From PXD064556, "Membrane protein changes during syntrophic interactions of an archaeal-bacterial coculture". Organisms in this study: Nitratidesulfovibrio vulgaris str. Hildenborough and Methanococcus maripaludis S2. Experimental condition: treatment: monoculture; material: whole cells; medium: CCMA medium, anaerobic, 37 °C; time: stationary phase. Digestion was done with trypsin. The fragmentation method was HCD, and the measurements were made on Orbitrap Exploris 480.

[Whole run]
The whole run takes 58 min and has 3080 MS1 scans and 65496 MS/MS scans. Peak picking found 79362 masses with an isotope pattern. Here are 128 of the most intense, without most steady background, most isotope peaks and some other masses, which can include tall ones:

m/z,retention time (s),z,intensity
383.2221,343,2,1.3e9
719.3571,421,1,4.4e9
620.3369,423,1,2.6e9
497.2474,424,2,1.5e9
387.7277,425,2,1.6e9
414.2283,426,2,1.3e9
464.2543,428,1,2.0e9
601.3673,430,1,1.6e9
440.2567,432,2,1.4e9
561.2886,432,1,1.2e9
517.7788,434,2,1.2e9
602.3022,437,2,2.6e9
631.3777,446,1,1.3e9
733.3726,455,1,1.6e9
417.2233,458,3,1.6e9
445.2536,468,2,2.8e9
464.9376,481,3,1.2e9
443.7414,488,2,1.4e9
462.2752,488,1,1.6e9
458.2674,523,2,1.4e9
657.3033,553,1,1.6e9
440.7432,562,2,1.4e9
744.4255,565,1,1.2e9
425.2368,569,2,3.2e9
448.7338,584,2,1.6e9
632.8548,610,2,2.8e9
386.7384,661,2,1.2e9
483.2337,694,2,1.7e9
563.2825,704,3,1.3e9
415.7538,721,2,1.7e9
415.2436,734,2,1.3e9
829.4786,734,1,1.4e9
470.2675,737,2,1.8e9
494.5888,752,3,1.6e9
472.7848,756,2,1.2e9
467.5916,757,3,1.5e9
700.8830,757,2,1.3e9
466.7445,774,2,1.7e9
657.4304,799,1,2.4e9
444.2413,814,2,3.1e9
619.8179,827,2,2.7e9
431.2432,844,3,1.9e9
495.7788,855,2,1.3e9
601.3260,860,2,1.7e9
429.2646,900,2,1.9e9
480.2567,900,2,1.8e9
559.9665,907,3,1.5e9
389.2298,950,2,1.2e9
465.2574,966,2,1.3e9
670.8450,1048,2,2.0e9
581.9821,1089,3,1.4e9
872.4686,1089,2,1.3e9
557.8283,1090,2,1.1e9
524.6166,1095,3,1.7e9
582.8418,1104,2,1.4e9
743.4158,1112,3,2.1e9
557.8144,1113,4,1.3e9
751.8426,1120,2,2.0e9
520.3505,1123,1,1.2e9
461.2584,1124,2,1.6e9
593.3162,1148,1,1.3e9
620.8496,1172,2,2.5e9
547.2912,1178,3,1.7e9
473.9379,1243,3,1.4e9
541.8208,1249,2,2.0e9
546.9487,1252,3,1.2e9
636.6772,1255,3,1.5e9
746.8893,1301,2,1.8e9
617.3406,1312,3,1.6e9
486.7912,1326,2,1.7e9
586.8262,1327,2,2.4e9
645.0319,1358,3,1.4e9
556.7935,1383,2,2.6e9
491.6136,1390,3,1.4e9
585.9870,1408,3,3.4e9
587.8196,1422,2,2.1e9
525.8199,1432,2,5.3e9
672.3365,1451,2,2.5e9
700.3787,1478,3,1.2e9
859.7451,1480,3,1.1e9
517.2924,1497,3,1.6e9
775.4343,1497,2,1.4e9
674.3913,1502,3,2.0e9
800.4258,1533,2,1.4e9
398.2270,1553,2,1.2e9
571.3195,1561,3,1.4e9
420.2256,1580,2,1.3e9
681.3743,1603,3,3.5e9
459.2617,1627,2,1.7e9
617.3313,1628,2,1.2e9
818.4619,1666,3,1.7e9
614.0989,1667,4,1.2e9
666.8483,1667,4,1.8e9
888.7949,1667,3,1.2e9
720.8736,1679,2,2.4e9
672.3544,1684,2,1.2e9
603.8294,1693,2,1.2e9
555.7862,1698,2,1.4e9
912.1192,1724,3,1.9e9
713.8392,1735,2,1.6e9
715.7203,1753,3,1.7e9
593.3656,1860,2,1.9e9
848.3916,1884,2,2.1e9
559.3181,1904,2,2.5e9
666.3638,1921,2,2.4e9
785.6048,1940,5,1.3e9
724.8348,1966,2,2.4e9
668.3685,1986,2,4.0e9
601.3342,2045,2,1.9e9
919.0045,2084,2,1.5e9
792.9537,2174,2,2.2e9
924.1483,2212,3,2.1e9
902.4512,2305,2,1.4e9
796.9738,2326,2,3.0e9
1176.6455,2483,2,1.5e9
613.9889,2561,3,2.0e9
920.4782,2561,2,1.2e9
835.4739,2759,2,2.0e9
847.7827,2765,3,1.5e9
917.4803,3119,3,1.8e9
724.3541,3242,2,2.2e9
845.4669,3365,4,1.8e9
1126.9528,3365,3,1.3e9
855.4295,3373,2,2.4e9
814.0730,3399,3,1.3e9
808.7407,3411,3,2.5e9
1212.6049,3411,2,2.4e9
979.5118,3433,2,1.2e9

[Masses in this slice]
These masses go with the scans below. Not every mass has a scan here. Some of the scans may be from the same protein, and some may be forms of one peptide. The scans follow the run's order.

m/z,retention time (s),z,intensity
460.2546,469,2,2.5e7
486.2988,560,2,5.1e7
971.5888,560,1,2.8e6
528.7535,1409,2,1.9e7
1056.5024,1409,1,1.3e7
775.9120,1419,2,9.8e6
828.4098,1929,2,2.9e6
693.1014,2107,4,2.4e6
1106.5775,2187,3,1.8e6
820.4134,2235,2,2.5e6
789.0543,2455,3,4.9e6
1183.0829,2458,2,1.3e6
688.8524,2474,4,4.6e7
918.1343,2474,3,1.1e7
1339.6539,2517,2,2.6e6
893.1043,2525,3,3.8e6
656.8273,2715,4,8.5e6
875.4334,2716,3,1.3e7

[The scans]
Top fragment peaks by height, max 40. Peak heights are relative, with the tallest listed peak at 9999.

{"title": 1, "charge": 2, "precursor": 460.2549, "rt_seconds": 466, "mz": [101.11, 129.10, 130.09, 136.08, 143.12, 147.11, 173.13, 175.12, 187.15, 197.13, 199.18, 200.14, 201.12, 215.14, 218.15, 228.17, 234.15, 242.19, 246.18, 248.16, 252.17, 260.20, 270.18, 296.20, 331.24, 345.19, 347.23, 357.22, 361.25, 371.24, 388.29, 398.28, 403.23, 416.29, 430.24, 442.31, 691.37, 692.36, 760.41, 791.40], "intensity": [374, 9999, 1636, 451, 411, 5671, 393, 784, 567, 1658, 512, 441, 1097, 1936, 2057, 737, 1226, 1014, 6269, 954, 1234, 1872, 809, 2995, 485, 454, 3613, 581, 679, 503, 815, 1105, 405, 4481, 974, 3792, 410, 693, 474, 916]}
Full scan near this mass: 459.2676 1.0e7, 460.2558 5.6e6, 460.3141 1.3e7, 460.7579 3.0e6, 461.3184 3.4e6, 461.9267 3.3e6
Suggested sequence: none found

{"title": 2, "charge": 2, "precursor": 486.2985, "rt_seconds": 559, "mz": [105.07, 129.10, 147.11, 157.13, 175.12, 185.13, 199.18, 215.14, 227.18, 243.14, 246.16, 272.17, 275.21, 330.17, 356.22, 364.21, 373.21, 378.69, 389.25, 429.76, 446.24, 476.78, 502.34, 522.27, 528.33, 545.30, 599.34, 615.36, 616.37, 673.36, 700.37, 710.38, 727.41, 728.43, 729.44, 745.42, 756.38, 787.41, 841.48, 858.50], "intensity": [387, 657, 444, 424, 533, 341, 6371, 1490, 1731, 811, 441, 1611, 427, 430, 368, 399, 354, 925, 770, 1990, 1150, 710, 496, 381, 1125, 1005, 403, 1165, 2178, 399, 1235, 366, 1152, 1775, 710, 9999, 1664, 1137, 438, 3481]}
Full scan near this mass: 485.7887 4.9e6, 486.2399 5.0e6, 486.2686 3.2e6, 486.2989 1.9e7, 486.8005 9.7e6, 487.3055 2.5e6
Suggested sequence: IIENLNKK
Conf.: high
Runners-up: none
Protein: Conserved hypothetical archaeal protein (MMP0914, Q6LYS4)
Peak identities:
mz,ion
745.42,y6
199.18,a2
858.50,y7
616.37,y5
429.76,y7²⁺
227.18,b2
727.41,y6-H2O
389.25,y3
129.10,y1-H2O
502.34,y4
147.11,y1
841.48,y7-NH3
275.21,y2
364.21,y6-H2O²⁺
373.21,y6²⁺
Further peaks fit a co-eluting peptide: IANQVAEAR (2+), giving y1 175.12, b2 185.13, y2 246.16, y4 446.24, y5 545.30, y6 673.36, y7 787.41

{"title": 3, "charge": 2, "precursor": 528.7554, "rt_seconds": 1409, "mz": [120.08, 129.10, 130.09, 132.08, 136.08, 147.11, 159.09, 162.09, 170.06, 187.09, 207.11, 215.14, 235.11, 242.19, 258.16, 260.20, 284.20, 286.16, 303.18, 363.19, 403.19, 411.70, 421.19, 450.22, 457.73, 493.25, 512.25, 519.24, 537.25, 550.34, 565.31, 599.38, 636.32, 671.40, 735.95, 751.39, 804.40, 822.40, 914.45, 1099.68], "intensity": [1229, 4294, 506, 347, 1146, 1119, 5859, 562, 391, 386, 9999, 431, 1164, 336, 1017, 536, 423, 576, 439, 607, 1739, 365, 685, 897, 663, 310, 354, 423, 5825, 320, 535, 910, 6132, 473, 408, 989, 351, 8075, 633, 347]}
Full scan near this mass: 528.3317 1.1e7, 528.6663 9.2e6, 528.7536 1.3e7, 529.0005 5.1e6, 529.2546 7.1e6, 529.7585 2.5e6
Suggested sequence: SFWVSSSEK
Conf.: high
Runners-up: none
Protein: Conserved hypothetical archaeal protein (MMP0914, Q6LYS4)
Peak identities:
mz,ion
207.11,a2
822.40,y7
636.32,y6
159.09,imm(W)
537.25,y5
129.10,y1-H2O
403.19,y7-NH3²⁺
120.08,imm(F)
235.11,b2
147.11,y1
258.16,int. WV-CO
450.22,y4
421.19,b3
363.19,y3
286.16,int. WV
130.09,y1-NH3
519.24,y5-H2O
411.70,y7²⁺
804.40,y7-H2O

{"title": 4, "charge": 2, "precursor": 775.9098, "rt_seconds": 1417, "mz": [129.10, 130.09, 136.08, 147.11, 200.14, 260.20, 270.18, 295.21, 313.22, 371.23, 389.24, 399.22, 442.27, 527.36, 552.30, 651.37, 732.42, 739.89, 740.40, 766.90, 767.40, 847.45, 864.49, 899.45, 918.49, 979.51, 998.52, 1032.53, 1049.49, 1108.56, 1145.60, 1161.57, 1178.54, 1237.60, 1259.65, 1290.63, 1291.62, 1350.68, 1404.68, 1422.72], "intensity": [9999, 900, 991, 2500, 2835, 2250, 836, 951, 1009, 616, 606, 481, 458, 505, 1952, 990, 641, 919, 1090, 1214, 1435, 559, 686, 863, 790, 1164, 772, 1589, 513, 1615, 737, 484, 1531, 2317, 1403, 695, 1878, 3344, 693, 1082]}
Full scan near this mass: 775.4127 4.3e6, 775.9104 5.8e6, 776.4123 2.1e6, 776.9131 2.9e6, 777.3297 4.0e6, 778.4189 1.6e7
Suggested sequence: KYNLNADTEELIK
Conf.: high
Runners-up: none
Protein: Conserved hypothetical archaeal protein (MMP0914, Q6LYS4)
Peak identities:
mz,ion
129.10,y1-H2O
147.11,y1
260.20,y2
1291.62,b11
1032.53,y9
1178.54,b10
767.40,precursor-NH3²⁺
1259.65,y11
766.90,precursor-H2O²⁺
1422.72,y12
136.08,imm(Y)
130.09,y1-NH3
918.49,y8
1145.60,y10
1404.68,b12
732.42,y6
847.45,y7
1049.49,b9
Further peaks fit a co-eluting peptide: AKLEEDNVVYELK (2+), giving b2 200.14, b3 313.22, y3 389.24, b4 442.27, y4 552.30, y5 651.37, y7 864.49, b8 899.45, y8 979.51, b9 998.52, y9 1108.56, y10 1237.60, b11 1290.63, y11 1350.68

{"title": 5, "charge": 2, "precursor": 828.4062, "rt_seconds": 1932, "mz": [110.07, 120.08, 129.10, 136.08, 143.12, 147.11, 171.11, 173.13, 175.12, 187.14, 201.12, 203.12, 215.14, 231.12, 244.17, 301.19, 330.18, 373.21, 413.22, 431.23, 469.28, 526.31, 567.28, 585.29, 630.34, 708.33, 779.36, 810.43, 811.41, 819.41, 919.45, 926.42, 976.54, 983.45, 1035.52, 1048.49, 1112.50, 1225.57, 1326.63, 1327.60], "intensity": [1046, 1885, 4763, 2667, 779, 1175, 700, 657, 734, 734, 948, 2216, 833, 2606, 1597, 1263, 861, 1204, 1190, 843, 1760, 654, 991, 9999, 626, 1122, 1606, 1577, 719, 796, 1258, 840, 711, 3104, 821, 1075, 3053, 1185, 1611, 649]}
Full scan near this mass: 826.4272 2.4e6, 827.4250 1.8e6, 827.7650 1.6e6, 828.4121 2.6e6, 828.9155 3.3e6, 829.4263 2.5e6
Suggested sequence: MVVTLEGFASM(+15.99)TPEK
Conf.: high
Runners-up: none
Protein: Conserved hypothetical archaeal protein (MMP0914, Q6LYS4)
Peak identities:
mz,ion
129.10,y1-H2O
983.45,y9
1112.50,y10
231.12,b2
203.12,a2
120.08,imm(F)
1326.63,y12
779.36,y7
919.45,y9-CH4SO
373.21,y3
413.22,b4-H2O
1225.57,y11
147.11,y1
708.33,y6
1048.49,y10-CH4SO
201.12,int. VT
330.18,b3
431.23,b4
926.42,y8
215.14,int. TL
1035.52,b10
187.14,int. TL-CO
173.13,int. VT-CO
526.31,b5-H2O

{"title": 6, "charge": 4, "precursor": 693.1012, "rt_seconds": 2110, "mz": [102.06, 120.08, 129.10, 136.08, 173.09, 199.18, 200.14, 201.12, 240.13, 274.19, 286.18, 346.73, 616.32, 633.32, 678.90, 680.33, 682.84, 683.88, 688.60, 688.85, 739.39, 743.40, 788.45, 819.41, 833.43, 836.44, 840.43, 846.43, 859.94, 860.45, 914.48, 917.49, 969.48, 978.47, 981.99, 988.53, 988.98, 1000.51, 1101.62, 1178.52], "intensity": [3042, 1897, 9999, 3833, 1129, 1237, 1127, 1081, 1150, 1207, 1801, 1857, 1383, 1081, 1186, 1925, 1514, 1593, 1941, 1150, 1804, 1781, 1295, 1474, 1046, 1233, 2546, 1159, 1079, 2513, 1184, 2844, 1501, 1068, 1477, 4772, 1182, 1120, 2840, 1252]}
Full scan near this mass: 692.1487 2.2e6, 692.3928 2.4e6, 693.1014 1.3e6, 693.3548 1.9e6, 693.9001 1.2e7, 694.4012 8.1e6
Suggested sequence: KYNLDADTEELIKEAENIEEKM(+15.99)K
Conf.: low
Runners-up: none
Protein: Conserved hypothetical archaeal protein (MMP0914, Q6LYS4) (or a close relative), if the peptide is right
Peak identities:
mz,ion
129.10,y1-H2O
136.08,imm(Y)
102.06,imm(E)
860.45,y14²⁺
688.60,precursor-H2O⁴⁺
680.33,y5
739.39,y12²⁺
682.84,y11²⁺
616.32,b5-H2O
988.98,b17²⁺
688.85,precursor-NH3⁴⁺
Further peaks fit a co-eluting peptide: TAILAETLLEGGAK (2+), giving b2 173.09, b3 286.18, y8 788.45, y9 917.49, y10 988.53, y11 1101.62

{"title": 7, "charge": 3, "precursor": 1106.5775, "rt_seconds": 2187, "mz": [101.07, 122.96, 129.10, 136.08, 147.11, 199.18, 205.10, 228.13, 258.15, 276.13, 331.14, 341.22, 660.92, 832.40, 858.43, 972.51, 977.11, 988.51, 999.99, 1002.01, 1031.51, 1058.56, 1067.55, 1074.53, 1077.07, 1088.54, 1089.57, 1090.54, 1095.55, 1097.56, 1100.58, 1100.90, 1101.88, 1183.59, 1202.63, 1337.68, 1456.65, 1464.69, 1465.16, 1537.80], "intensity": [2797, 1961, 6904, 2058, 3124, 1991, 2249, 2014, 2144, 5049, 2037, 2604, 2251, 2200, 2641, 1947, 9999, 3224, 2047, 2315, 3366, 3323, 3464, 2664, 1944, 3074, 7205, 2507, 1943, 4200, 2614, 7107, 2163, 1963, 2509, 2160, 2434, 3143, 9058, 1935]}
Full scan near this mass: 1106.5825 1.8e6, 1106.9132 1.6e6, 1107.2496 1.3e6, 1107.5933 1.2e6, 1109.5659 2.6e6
Suggested sequence: IIENLNKKYNLNADTEELIKEAENIEEK
Conf.: low
Runners-up: none
Protein: Conserved hypothetical archaeal protein (MMP0914, Q6LYS4), if the peptide is right
Peak identities:
mz,ion
1100.90,precursor-NH3³⁺
129.10,y1-H2O
1058.56,b18²⁺
147.11,y1
1100.58,precursor-H2O³⁺
1202.63,y10
1002.01,b17²⁺
832.40,y7
258.15,y2-H2O
136.08,imm(Y)
199.18,a2

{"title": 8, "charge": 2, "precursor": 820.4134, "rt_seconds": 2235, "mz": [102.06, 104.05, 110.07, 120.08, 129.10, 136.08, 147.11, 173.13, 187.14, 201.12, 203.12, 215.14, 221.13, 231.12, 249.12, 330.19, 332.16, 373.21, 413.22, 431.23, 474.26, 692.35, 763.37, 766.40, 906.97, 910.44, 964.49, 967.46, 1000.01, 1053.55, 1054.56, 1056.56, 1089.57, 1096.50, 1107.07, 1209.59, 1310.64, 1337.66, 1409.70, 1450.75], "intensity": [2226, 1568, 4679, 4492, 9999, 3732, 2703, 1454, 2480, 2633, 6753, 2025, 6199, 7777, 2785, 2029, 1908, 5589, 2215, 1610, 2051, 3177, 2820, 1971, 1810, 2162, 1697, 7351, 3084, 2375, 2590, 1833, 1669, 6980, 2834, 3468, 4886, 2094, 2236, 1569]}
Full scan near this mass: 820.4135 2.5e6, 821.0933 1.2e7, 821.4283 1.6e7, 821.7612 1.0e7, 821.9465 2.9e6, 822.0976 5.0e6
Compared with scan 5, this peptide measures about 15.99 Da lighter. Recurring here: scan 5's b2, b3, b4, y1 and y3. Shifted by that mass: that scan's y7 to 763.37, y8 to 910.44, y9 to 967.46, y10 to 1096.50, y11 to 1209.59.
Suggested sequence: MVVTLEGFASMTPEK
Conf.: high
Runners-up: none
Protein: Conserved hypothetical archaeal protein (MMP0914, Q6LYS4)
Peak identities:
mz,ion
129.10,y1-H2O
231.12,b2
967.46,y9
1096.50,y10
203.12,a2
373.21,y3
1310.64,y12
120.08,imm(F)
1209.59,y11
763.37,y7
147.11,y1
201.12,int. VT
187.14,int. TL-CO
1409.70,y13
102.06,imm(E)
413.22,b4-H2O
910.44,y8
474.26,y4
330.19,b3
215.14,int. TL
431.23,b4
104.05,imm(M)
173.13,int. VT-CO

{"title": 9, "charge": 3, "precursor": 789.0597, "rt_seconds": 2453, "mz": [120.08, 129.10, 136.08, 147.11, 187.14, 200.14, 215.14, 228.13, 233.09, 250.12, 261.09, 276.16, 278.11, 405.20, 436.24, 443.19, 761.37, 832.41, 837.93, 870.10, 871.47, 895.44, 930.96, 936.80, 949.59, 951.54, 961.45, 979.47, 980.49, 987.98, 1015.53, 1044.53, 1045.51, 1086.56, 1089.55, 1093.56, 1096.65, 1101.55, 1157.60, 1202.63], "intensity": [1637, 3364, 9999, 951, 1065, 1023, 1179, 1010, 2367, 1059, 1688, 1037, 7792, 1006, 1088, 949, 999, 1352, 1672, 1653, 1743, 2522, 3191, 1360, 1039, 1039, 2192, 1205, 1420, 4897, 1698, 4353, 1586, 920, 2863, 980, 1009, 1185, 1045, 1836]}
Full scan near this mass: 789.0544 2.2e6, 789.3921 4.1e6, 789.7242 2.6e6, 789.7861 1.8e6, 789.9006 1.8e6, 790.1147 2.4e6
Suggested sequence: YNLNADTEELIKEAENIEEK
Conf.: high
Runners-up: none
Protein: Conserved hypothetical archaeal protein (MMP0914, Q6LYS4)
Peak identities:
mz,ion
136.08,imm(Y)
278.11,b2
987.98,y17²⁺
1044.53,y18²⁺
129.10,y1-H2O
930.96,y16²⁺
1089.55,y9
895.44,y15²⁺
961.45,y8
1202.63,y10
261.09,b2-NH3
837.93,y14²⁺
1045.51,b18²⁺
832.41,y7
979.47,y17-NH3²⁺
1101.55,y19²⁺
250.12,a2
276.16,y2
228.13,int. NL
405.20,y3
761.37,y6
147.11,y1
Further peaks fit a co-eluting peptide: AKQAAIPVVAFIAAGSPPM(+15.99)ILER (3+), giving b2 200.14, y7 871.47, b10 949.59, y9 1015.53, y10 1086.56, b11 1096.65, y11 1157.60

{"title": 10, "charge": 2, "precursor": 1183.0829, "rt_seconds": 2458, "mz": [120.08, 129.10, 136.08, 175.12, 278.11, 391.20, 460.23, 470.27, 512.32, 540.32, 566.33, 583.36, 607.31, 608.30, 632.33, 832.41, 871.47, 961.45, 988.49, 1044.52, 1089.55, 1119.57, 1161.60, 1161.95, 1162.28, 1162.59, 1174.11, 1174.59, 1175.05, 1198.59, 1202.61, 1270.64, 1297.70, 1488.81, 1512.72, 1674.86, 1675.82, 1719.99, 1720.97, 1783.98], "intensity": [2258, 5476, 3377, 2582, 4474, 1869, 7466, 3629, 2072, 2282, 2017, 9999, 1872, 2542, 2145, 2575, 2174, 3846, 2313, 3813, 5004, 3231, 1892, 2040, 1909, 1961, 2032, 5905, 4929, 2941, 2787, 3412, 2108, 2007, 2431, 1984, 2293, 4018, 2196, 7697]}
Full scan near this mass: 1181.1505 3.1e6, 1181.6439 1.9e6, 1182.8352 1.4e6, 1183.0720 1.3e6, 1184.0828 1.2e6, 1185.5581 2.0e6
The same neutral mass as scan 9, at another charge and at about the same time. The peaks in common include that scan's b2, y7, y8, y9 and y18²⁺.
Suggested sequence: YNLNADTEELIKEAENIEEK
Conf.: fairly high
Runners-up: none
Protein: Conserved hypothetical archaeal protein (MMP0914, Q6LYS4)
Peak identities:
mz,ion
129.10,y1-H2O
1089.55,y9
278.11,b2
961.45,y8
1044.52,y18²⁺
136.08,imm(Y)
832.41,y7
632.33,y5
1297.70,y11-H2O
1674.86,y14
391.20,b3

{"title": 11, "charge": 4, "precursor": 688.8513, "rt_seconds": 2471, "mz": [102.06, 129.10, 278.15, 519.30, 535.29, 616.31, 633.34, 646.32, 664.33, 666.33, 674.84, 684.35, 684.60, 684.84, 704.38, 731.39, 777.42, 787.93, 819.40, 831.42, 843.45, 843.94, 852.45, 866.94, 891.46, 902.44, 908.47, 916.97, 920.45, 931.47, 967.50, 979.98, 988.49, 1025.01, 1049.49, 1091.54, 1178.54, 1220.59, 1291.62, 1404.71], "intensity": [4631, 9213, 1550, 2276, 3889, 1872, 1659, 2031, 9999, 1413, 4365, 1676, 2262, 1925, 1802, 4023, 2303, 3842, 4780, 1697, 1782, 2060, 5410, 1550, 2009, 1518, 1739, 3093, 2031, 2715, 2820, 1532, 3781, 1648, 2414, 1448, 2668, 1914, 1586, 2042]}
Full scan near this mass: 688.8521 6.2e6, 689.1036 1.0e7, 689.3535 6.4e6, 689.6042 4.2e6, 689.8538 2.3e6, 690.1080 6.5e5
Relative to scan 4, the neutral mass is about 1201.57 Da heavier. Shared peaks include scan 4's b9, b10, b11 and b12.
Suggested sequence: KYNLNADTEELIKEAENIEEKMK
Conf.: high
Runners-up: none
Protein: Conserved hypothetical archaeal protein (MMP0914, Q6LYS4)
Peak identities:
mz,ion
664.33,y5
129.10,y1-H2O
852.45,y14²⁺
819.40,b7
102.06,imm(E)
674.84,y11²⁺
731.39,y12²⁺
535.29,y4
787.93,y13²⁺
988.49,b17²⁺
916.97,y15²⁺
967.50,y16²⁺
931.47,b16²⁺
1178.54,b10
1049.49,b9
777.42,y6
519.30,b4
684.60,precursor-NH3⁴⁺
843.94,y14-NH3²⁺
1404.71,b12
920.45,b8
891.46,y7
684.84,precursor-NH3⁴⁺ isotope
1220.59,y10
616.31,b5-NH3
704.38,b6
843.45,y14-H2O²⁺
908.47,y15-NH3²⁺
831.42,b14²⁺
684.35,precursor-H2O⁴⁺
633.34,b5
1025.01,y17²⁺
1291.62,b11
278.15,y2
866.94,b15²⁺
979.98,b17-NH3²⁺
902.44,b8-H2O
1091.54,y9
666.33,y11-NH3²⁺

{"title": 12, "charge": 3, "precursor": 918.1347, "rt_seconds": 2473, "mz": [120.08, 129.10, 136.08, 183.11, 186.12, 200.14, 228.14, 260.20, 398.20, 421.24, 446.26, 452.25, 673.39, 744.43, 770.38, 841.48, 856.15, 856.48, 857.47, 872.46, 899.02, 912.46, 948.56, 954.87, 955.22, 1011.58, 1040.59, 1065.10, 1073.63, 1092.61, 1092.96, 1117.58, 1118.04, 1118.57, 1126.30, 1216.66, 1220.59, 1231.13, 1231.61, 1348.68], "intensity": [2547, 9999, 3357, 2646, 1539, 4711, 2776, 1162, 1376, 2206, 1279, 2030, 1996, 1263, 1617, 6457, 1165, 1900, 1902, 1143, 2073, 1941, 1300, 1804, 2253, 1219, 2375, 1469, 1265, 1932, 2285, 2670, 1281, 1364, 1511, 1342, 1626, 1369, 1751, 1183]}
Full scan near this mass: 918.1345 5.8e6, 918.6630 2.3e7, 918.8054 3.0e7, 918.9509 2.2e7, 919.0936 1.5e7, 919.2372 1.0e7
Suggested sequence: KYNLNADTEELIKEAENIEEKMK
Conf.: low
Runners-up: none
Protein: Conserved hypothetical archaeal protein (MMP0914, Q6LYS4), if the peptide is right
Peak identities:
mz,ion
129.10,y1-H2O
136.08,imm(Y)
912.46,precursor-NH3³⁺
1220.59,y10
1231.13,y21²⁺
1348.68,y11

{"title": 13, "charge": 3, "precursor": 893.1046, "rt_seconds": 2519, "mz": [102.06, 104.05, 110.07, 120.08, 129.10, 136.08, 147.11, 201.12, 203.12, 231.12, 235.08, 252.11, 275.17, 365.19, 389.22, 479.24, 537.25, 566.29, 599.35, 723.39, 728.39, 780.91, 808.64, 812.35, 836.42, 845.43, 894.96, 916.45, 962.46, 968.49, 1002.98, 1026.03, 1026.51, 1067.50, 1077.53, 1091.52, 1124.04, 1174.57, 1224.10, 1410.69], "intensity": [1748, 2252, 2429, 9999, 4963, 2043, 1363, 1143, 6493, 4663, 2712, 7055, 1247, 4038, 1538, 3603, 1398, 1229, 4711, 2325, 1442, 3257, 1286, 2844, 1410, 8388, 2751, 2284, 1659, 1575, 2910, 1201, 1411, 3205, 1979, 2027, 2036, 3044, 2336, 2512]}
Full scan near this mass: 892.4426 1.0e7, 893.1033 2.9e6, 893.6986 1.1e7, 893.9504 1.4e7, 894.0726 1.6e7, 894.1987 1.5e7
Relative to scan 8, this peptide measures about 1037.48 Da heavier. The peaks in common include scan 8's b2 and y1. Moved by the same mass: scan 8's y3 to 1410.69 (y12 here).
Suggested sequence: MVVTLEGFASMTPEKSFWVSSSEK
Conf.: fairly high
Runners-up: none
Protein: Conserved hypothetical archaeal protein (MMP0914, Q6LYS4)
Peak identities:
mz,ion
120.08,imm(F)
203.12,a2
129.10,y1-H2O
231.12,b2
1067.50,y19²⁺
1174.57,y21²⁺
1002.98,y18²⁺
1410.69,y12
1224.10,y22²⁺
104.05,imm(M)
1124.04,y20²⁺
102.06,imm(E)
537.25,y5
147.11,y1

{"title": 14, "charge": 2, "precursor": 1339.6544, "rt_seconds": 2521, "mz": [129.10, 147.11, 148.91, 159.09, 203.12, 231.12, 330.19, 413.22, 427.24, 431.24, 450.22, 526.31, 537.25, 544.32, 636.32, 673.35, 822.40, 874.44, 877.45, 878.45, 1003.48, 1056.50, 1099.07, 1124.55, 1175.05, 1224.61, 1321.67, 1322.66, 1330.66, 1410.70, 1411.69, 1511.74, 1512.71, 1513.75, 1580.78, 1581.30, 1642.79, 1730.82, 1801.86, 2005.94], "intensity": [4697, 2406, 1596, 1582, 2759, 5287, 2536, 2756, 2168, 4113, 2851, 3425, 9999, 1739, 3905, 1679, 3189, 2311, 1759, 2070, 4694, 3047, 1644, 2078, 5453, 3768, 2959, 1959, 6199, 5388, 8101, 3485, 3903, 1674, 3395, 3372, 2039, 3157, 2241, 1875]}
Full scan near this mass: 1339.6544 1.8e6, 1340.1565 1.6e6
Suggested sequence: MVVTLEGFASMTPEKSFWVSSSEK with an M+1 precursor
Conf.: high
Runners-up: none
Protein: Conserved hypothetical archaeal protein (MMP0914, Q6LYS4)
Peak identities:
mz,ion
537.25,y5
1411.69,y12 isotope
1410.70,y12
231.12,b2
129.10,y1-H2O
431.24,b4
636.32,y6
1511.74,y13
526.31,b5-H2O
822.40,y7
1056.50,y9
450.22,y4
203.12,a2
413.22,b4-H2O
330.19,b3
147.11,y1
878.45,b8 isotope
1642.79,y14
877.45,b8
544.32,b5
673.35,b6
159.09,imm(W)

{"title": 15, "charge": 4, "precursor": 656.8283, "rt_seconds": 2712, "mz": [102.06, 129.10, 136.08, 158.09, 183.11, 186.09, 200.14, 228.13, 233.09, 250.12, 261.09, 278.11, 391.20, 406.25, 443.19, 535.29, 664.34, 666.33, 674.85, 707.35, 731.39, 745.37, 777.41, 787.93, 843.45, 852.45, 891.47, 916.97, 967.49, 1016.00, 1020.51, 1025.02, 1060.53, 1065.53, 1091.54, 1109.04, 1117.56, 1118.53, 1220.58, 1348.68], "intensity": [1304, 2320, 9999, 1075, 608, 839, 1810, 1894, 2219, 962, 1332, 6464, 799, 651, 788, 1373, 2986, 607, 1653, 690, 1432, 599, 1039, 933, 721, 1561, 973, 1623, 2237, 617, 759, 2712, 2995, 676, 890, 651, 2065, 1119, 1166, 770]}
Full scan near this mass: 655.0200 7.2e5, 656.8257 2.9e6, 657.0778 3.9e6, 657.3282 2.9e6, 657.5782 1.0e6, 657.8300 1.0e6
Against scan 11, the neutral mass is about 128.09 Da lighter. Shared peaks include scan 11's y10, y11²⁺, y12²⁺, y13²⁺, y14²⁺, y15²⁺, y16²⁺ and y17²⁺. Moved by the same mass: scan 11's b4 to 391.20 (b3 here).
Suggested sequence: YNLNADTEELIKEAENIEEKMK
Conf.: high
Runners-up: none
Protein: Conserved hypothetical archaeal protein (MMP0914, Q6LYS4)
Peak identities:
mz,ion
136.08,imm(Y)
278.11,b2
1060.53,y18²⁺
664.34,y5
1025.02,y17²⁺
129.10,y1-H2O
967.49,y16²⁺
1117.56,y19²⁺
228.13,int. NL
200.14,int. NL-CO
674.85,y11²⁺
916.97,y15²⁺
852.45,y14²⁺
731.39,y12²⁺
535.29,y4
261.09,b2-NH3
102.06,imm(E)
1220.58,y10
158.09,int. NA-CO
777.41,y6
891.47,y7
250.12,a2
787.93,y13²⁺
1091.54,y9
186.09,int. NA
391.20,b3
1348.68,y11
1020.51,y8
843.45,y14-H2O²⁺
707.35,y18³⁺
1109.04,y19-NH3²⁺
406.25,y3
1016.00,y17-H2O²⁺
666.33,y11-NH3²⁺
745.37,y19³⁺

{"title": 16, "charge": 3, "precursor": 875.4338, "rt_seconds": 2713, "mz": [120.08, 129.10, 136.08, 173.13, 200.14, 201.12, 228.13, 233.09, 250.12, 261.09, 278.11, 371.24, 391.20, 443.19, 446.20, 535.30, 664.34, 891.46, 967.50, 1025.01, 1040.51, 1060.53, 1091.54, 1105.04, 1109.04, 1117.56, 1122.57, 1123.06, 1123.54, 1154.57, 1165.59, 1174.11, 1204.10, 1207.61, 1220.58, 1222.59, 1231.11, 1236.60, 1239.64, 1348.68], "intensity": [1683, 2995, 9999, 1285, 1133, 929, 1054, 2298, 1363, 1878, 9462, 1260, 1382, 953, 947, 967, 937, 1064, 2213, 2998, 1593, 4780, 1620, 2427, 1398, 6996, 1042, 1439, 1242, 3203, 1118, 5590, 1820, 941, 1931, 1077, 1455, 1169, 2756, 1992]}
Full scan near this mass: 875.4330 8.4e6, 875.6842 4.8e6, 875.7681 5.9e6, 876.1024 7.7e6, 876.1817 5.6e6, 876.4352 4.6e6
Same neutral mass as scan 15, in a different charge state and at about the same time. Recurring here: that scan's y7, y9, y10, y11, y16²⁺, y17²⁺, y18²⁺ and y19²⁺.
Suggested sequence: YNLNADTEELIKEAENIEEKMK
Conf.: high
Runners-up: none
Protein: Conserved hypothetical archaeal protein (MMP0914, Q6LYS4)
Peak identities:
mz,ion
136.08,imm(Y)
278.11,b2
1117.56,y19²⁺
1060.53,y18²⁺
1025.01,y17²⁺
129.10,y1-H2O
967.50,y16²⁺
1348.68,y11
1220.58,y10
261.09,b2-NH3
1091.54,y9
1231.11,y21²⁺
1109.04,y19-NH3²⁺
391.20,b3
250.12,a2
200.14,int. NL-CO
1165.59,y20-NH3²⁺
1222.59,y21-NH3²⁺
891.46,y7
228.13,int. NL
535.30,y4
664.34,y5

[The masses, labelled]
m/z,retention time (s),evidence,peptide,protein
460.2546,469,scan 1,unlabelled,-
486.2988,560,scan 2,IIENLNKK,Conserved hypothetical archaeal protein (Q6LYS4)
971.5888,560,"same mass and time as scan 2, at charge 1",IIENLNKK,Conserved hypothetical archaeal protein (Q6LYS4)
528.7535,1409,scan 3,SFWVSSSEK,Conserved hypothetical archaeal protein (Q6LYS4)
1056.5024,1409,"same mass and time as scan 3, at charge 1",SFWVSSSEK,Conserved hypothetical archaeal protein (Q6LYS4)
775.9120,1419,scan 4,KYNLNADTEELIK,Conserved hypothetical archaeal protein (Q6LYS4)
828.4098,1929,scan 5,MVVTLEGFASM(+15.99)TPEK,Conserved hypothetical archaeal protein (Q6LYS4)
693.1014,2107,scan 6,KYNLDADTEELIKEAENIEEKM(+15.99)K (uncertain),"Conserved hypothetical archaeal protein (Q6LYS4) (or a close relative), if the peptide is right"
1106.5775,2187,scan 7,IIENLNKKYNLNADTEELIKEAENIEEK (uncertain),"Conserved hypothetical archaeal protein (Q6LYS4), if the peptide is right"
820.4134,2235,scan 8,MVVTLEGFASMTPEK,Conserved hypothetical archaeal protein (Q6LYS4)
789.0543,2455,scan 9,YNLNADTEELIKEAENIEEK,Conserved hypothetical archaeal protein (Q6LYS4)
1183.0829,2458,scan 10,YNLNADTEELIKEAENIEEK,Conserved hypothetical archaeal protein (Q6LYS4)
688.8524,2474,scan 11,KYNLNADTEELIKEAENIEEKMK,Conserved hypothetical archaeal protein (Q6LYS4)
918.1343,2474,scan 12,KYNLNADTEELIKEAENIEEKMK (uncertain),"Conserved hypothetical archaeal protein (Q6LYS4), if the peptide is right"
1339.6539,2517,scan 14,MVVTLEGFASMTPEKSFWVSSSEK with an M+1 precursor,Conserved hypothetical archaeal protein (Q6LYS4)
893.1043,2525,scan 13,MVVTLEGFASMTPEKSFWVSSSEK,Conserved hypothetical archaeal protein (Q6LYS4)
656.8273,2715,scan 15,YNLNADTEELIKEAENIEEKMK,Conserved hypothetical archaeal protein (Q6LYS4)
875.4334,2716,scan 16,YNLNADTEELIKEAENIEEKMK,Conserved hypothetical archaeal protein (Q6LYS4)

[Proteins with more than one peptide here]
- Scans 2, 3, 4, 5, 8, 9, 10, 11, 13, 14, 15 and 16: 8 peptides of Conserved hypothetical archaeal protein (MMP0914, Q6LYS4). These scans cover residues 106-129 and 185-214 of its 235 residues. Scans 6, 7 and 12 may belong here too.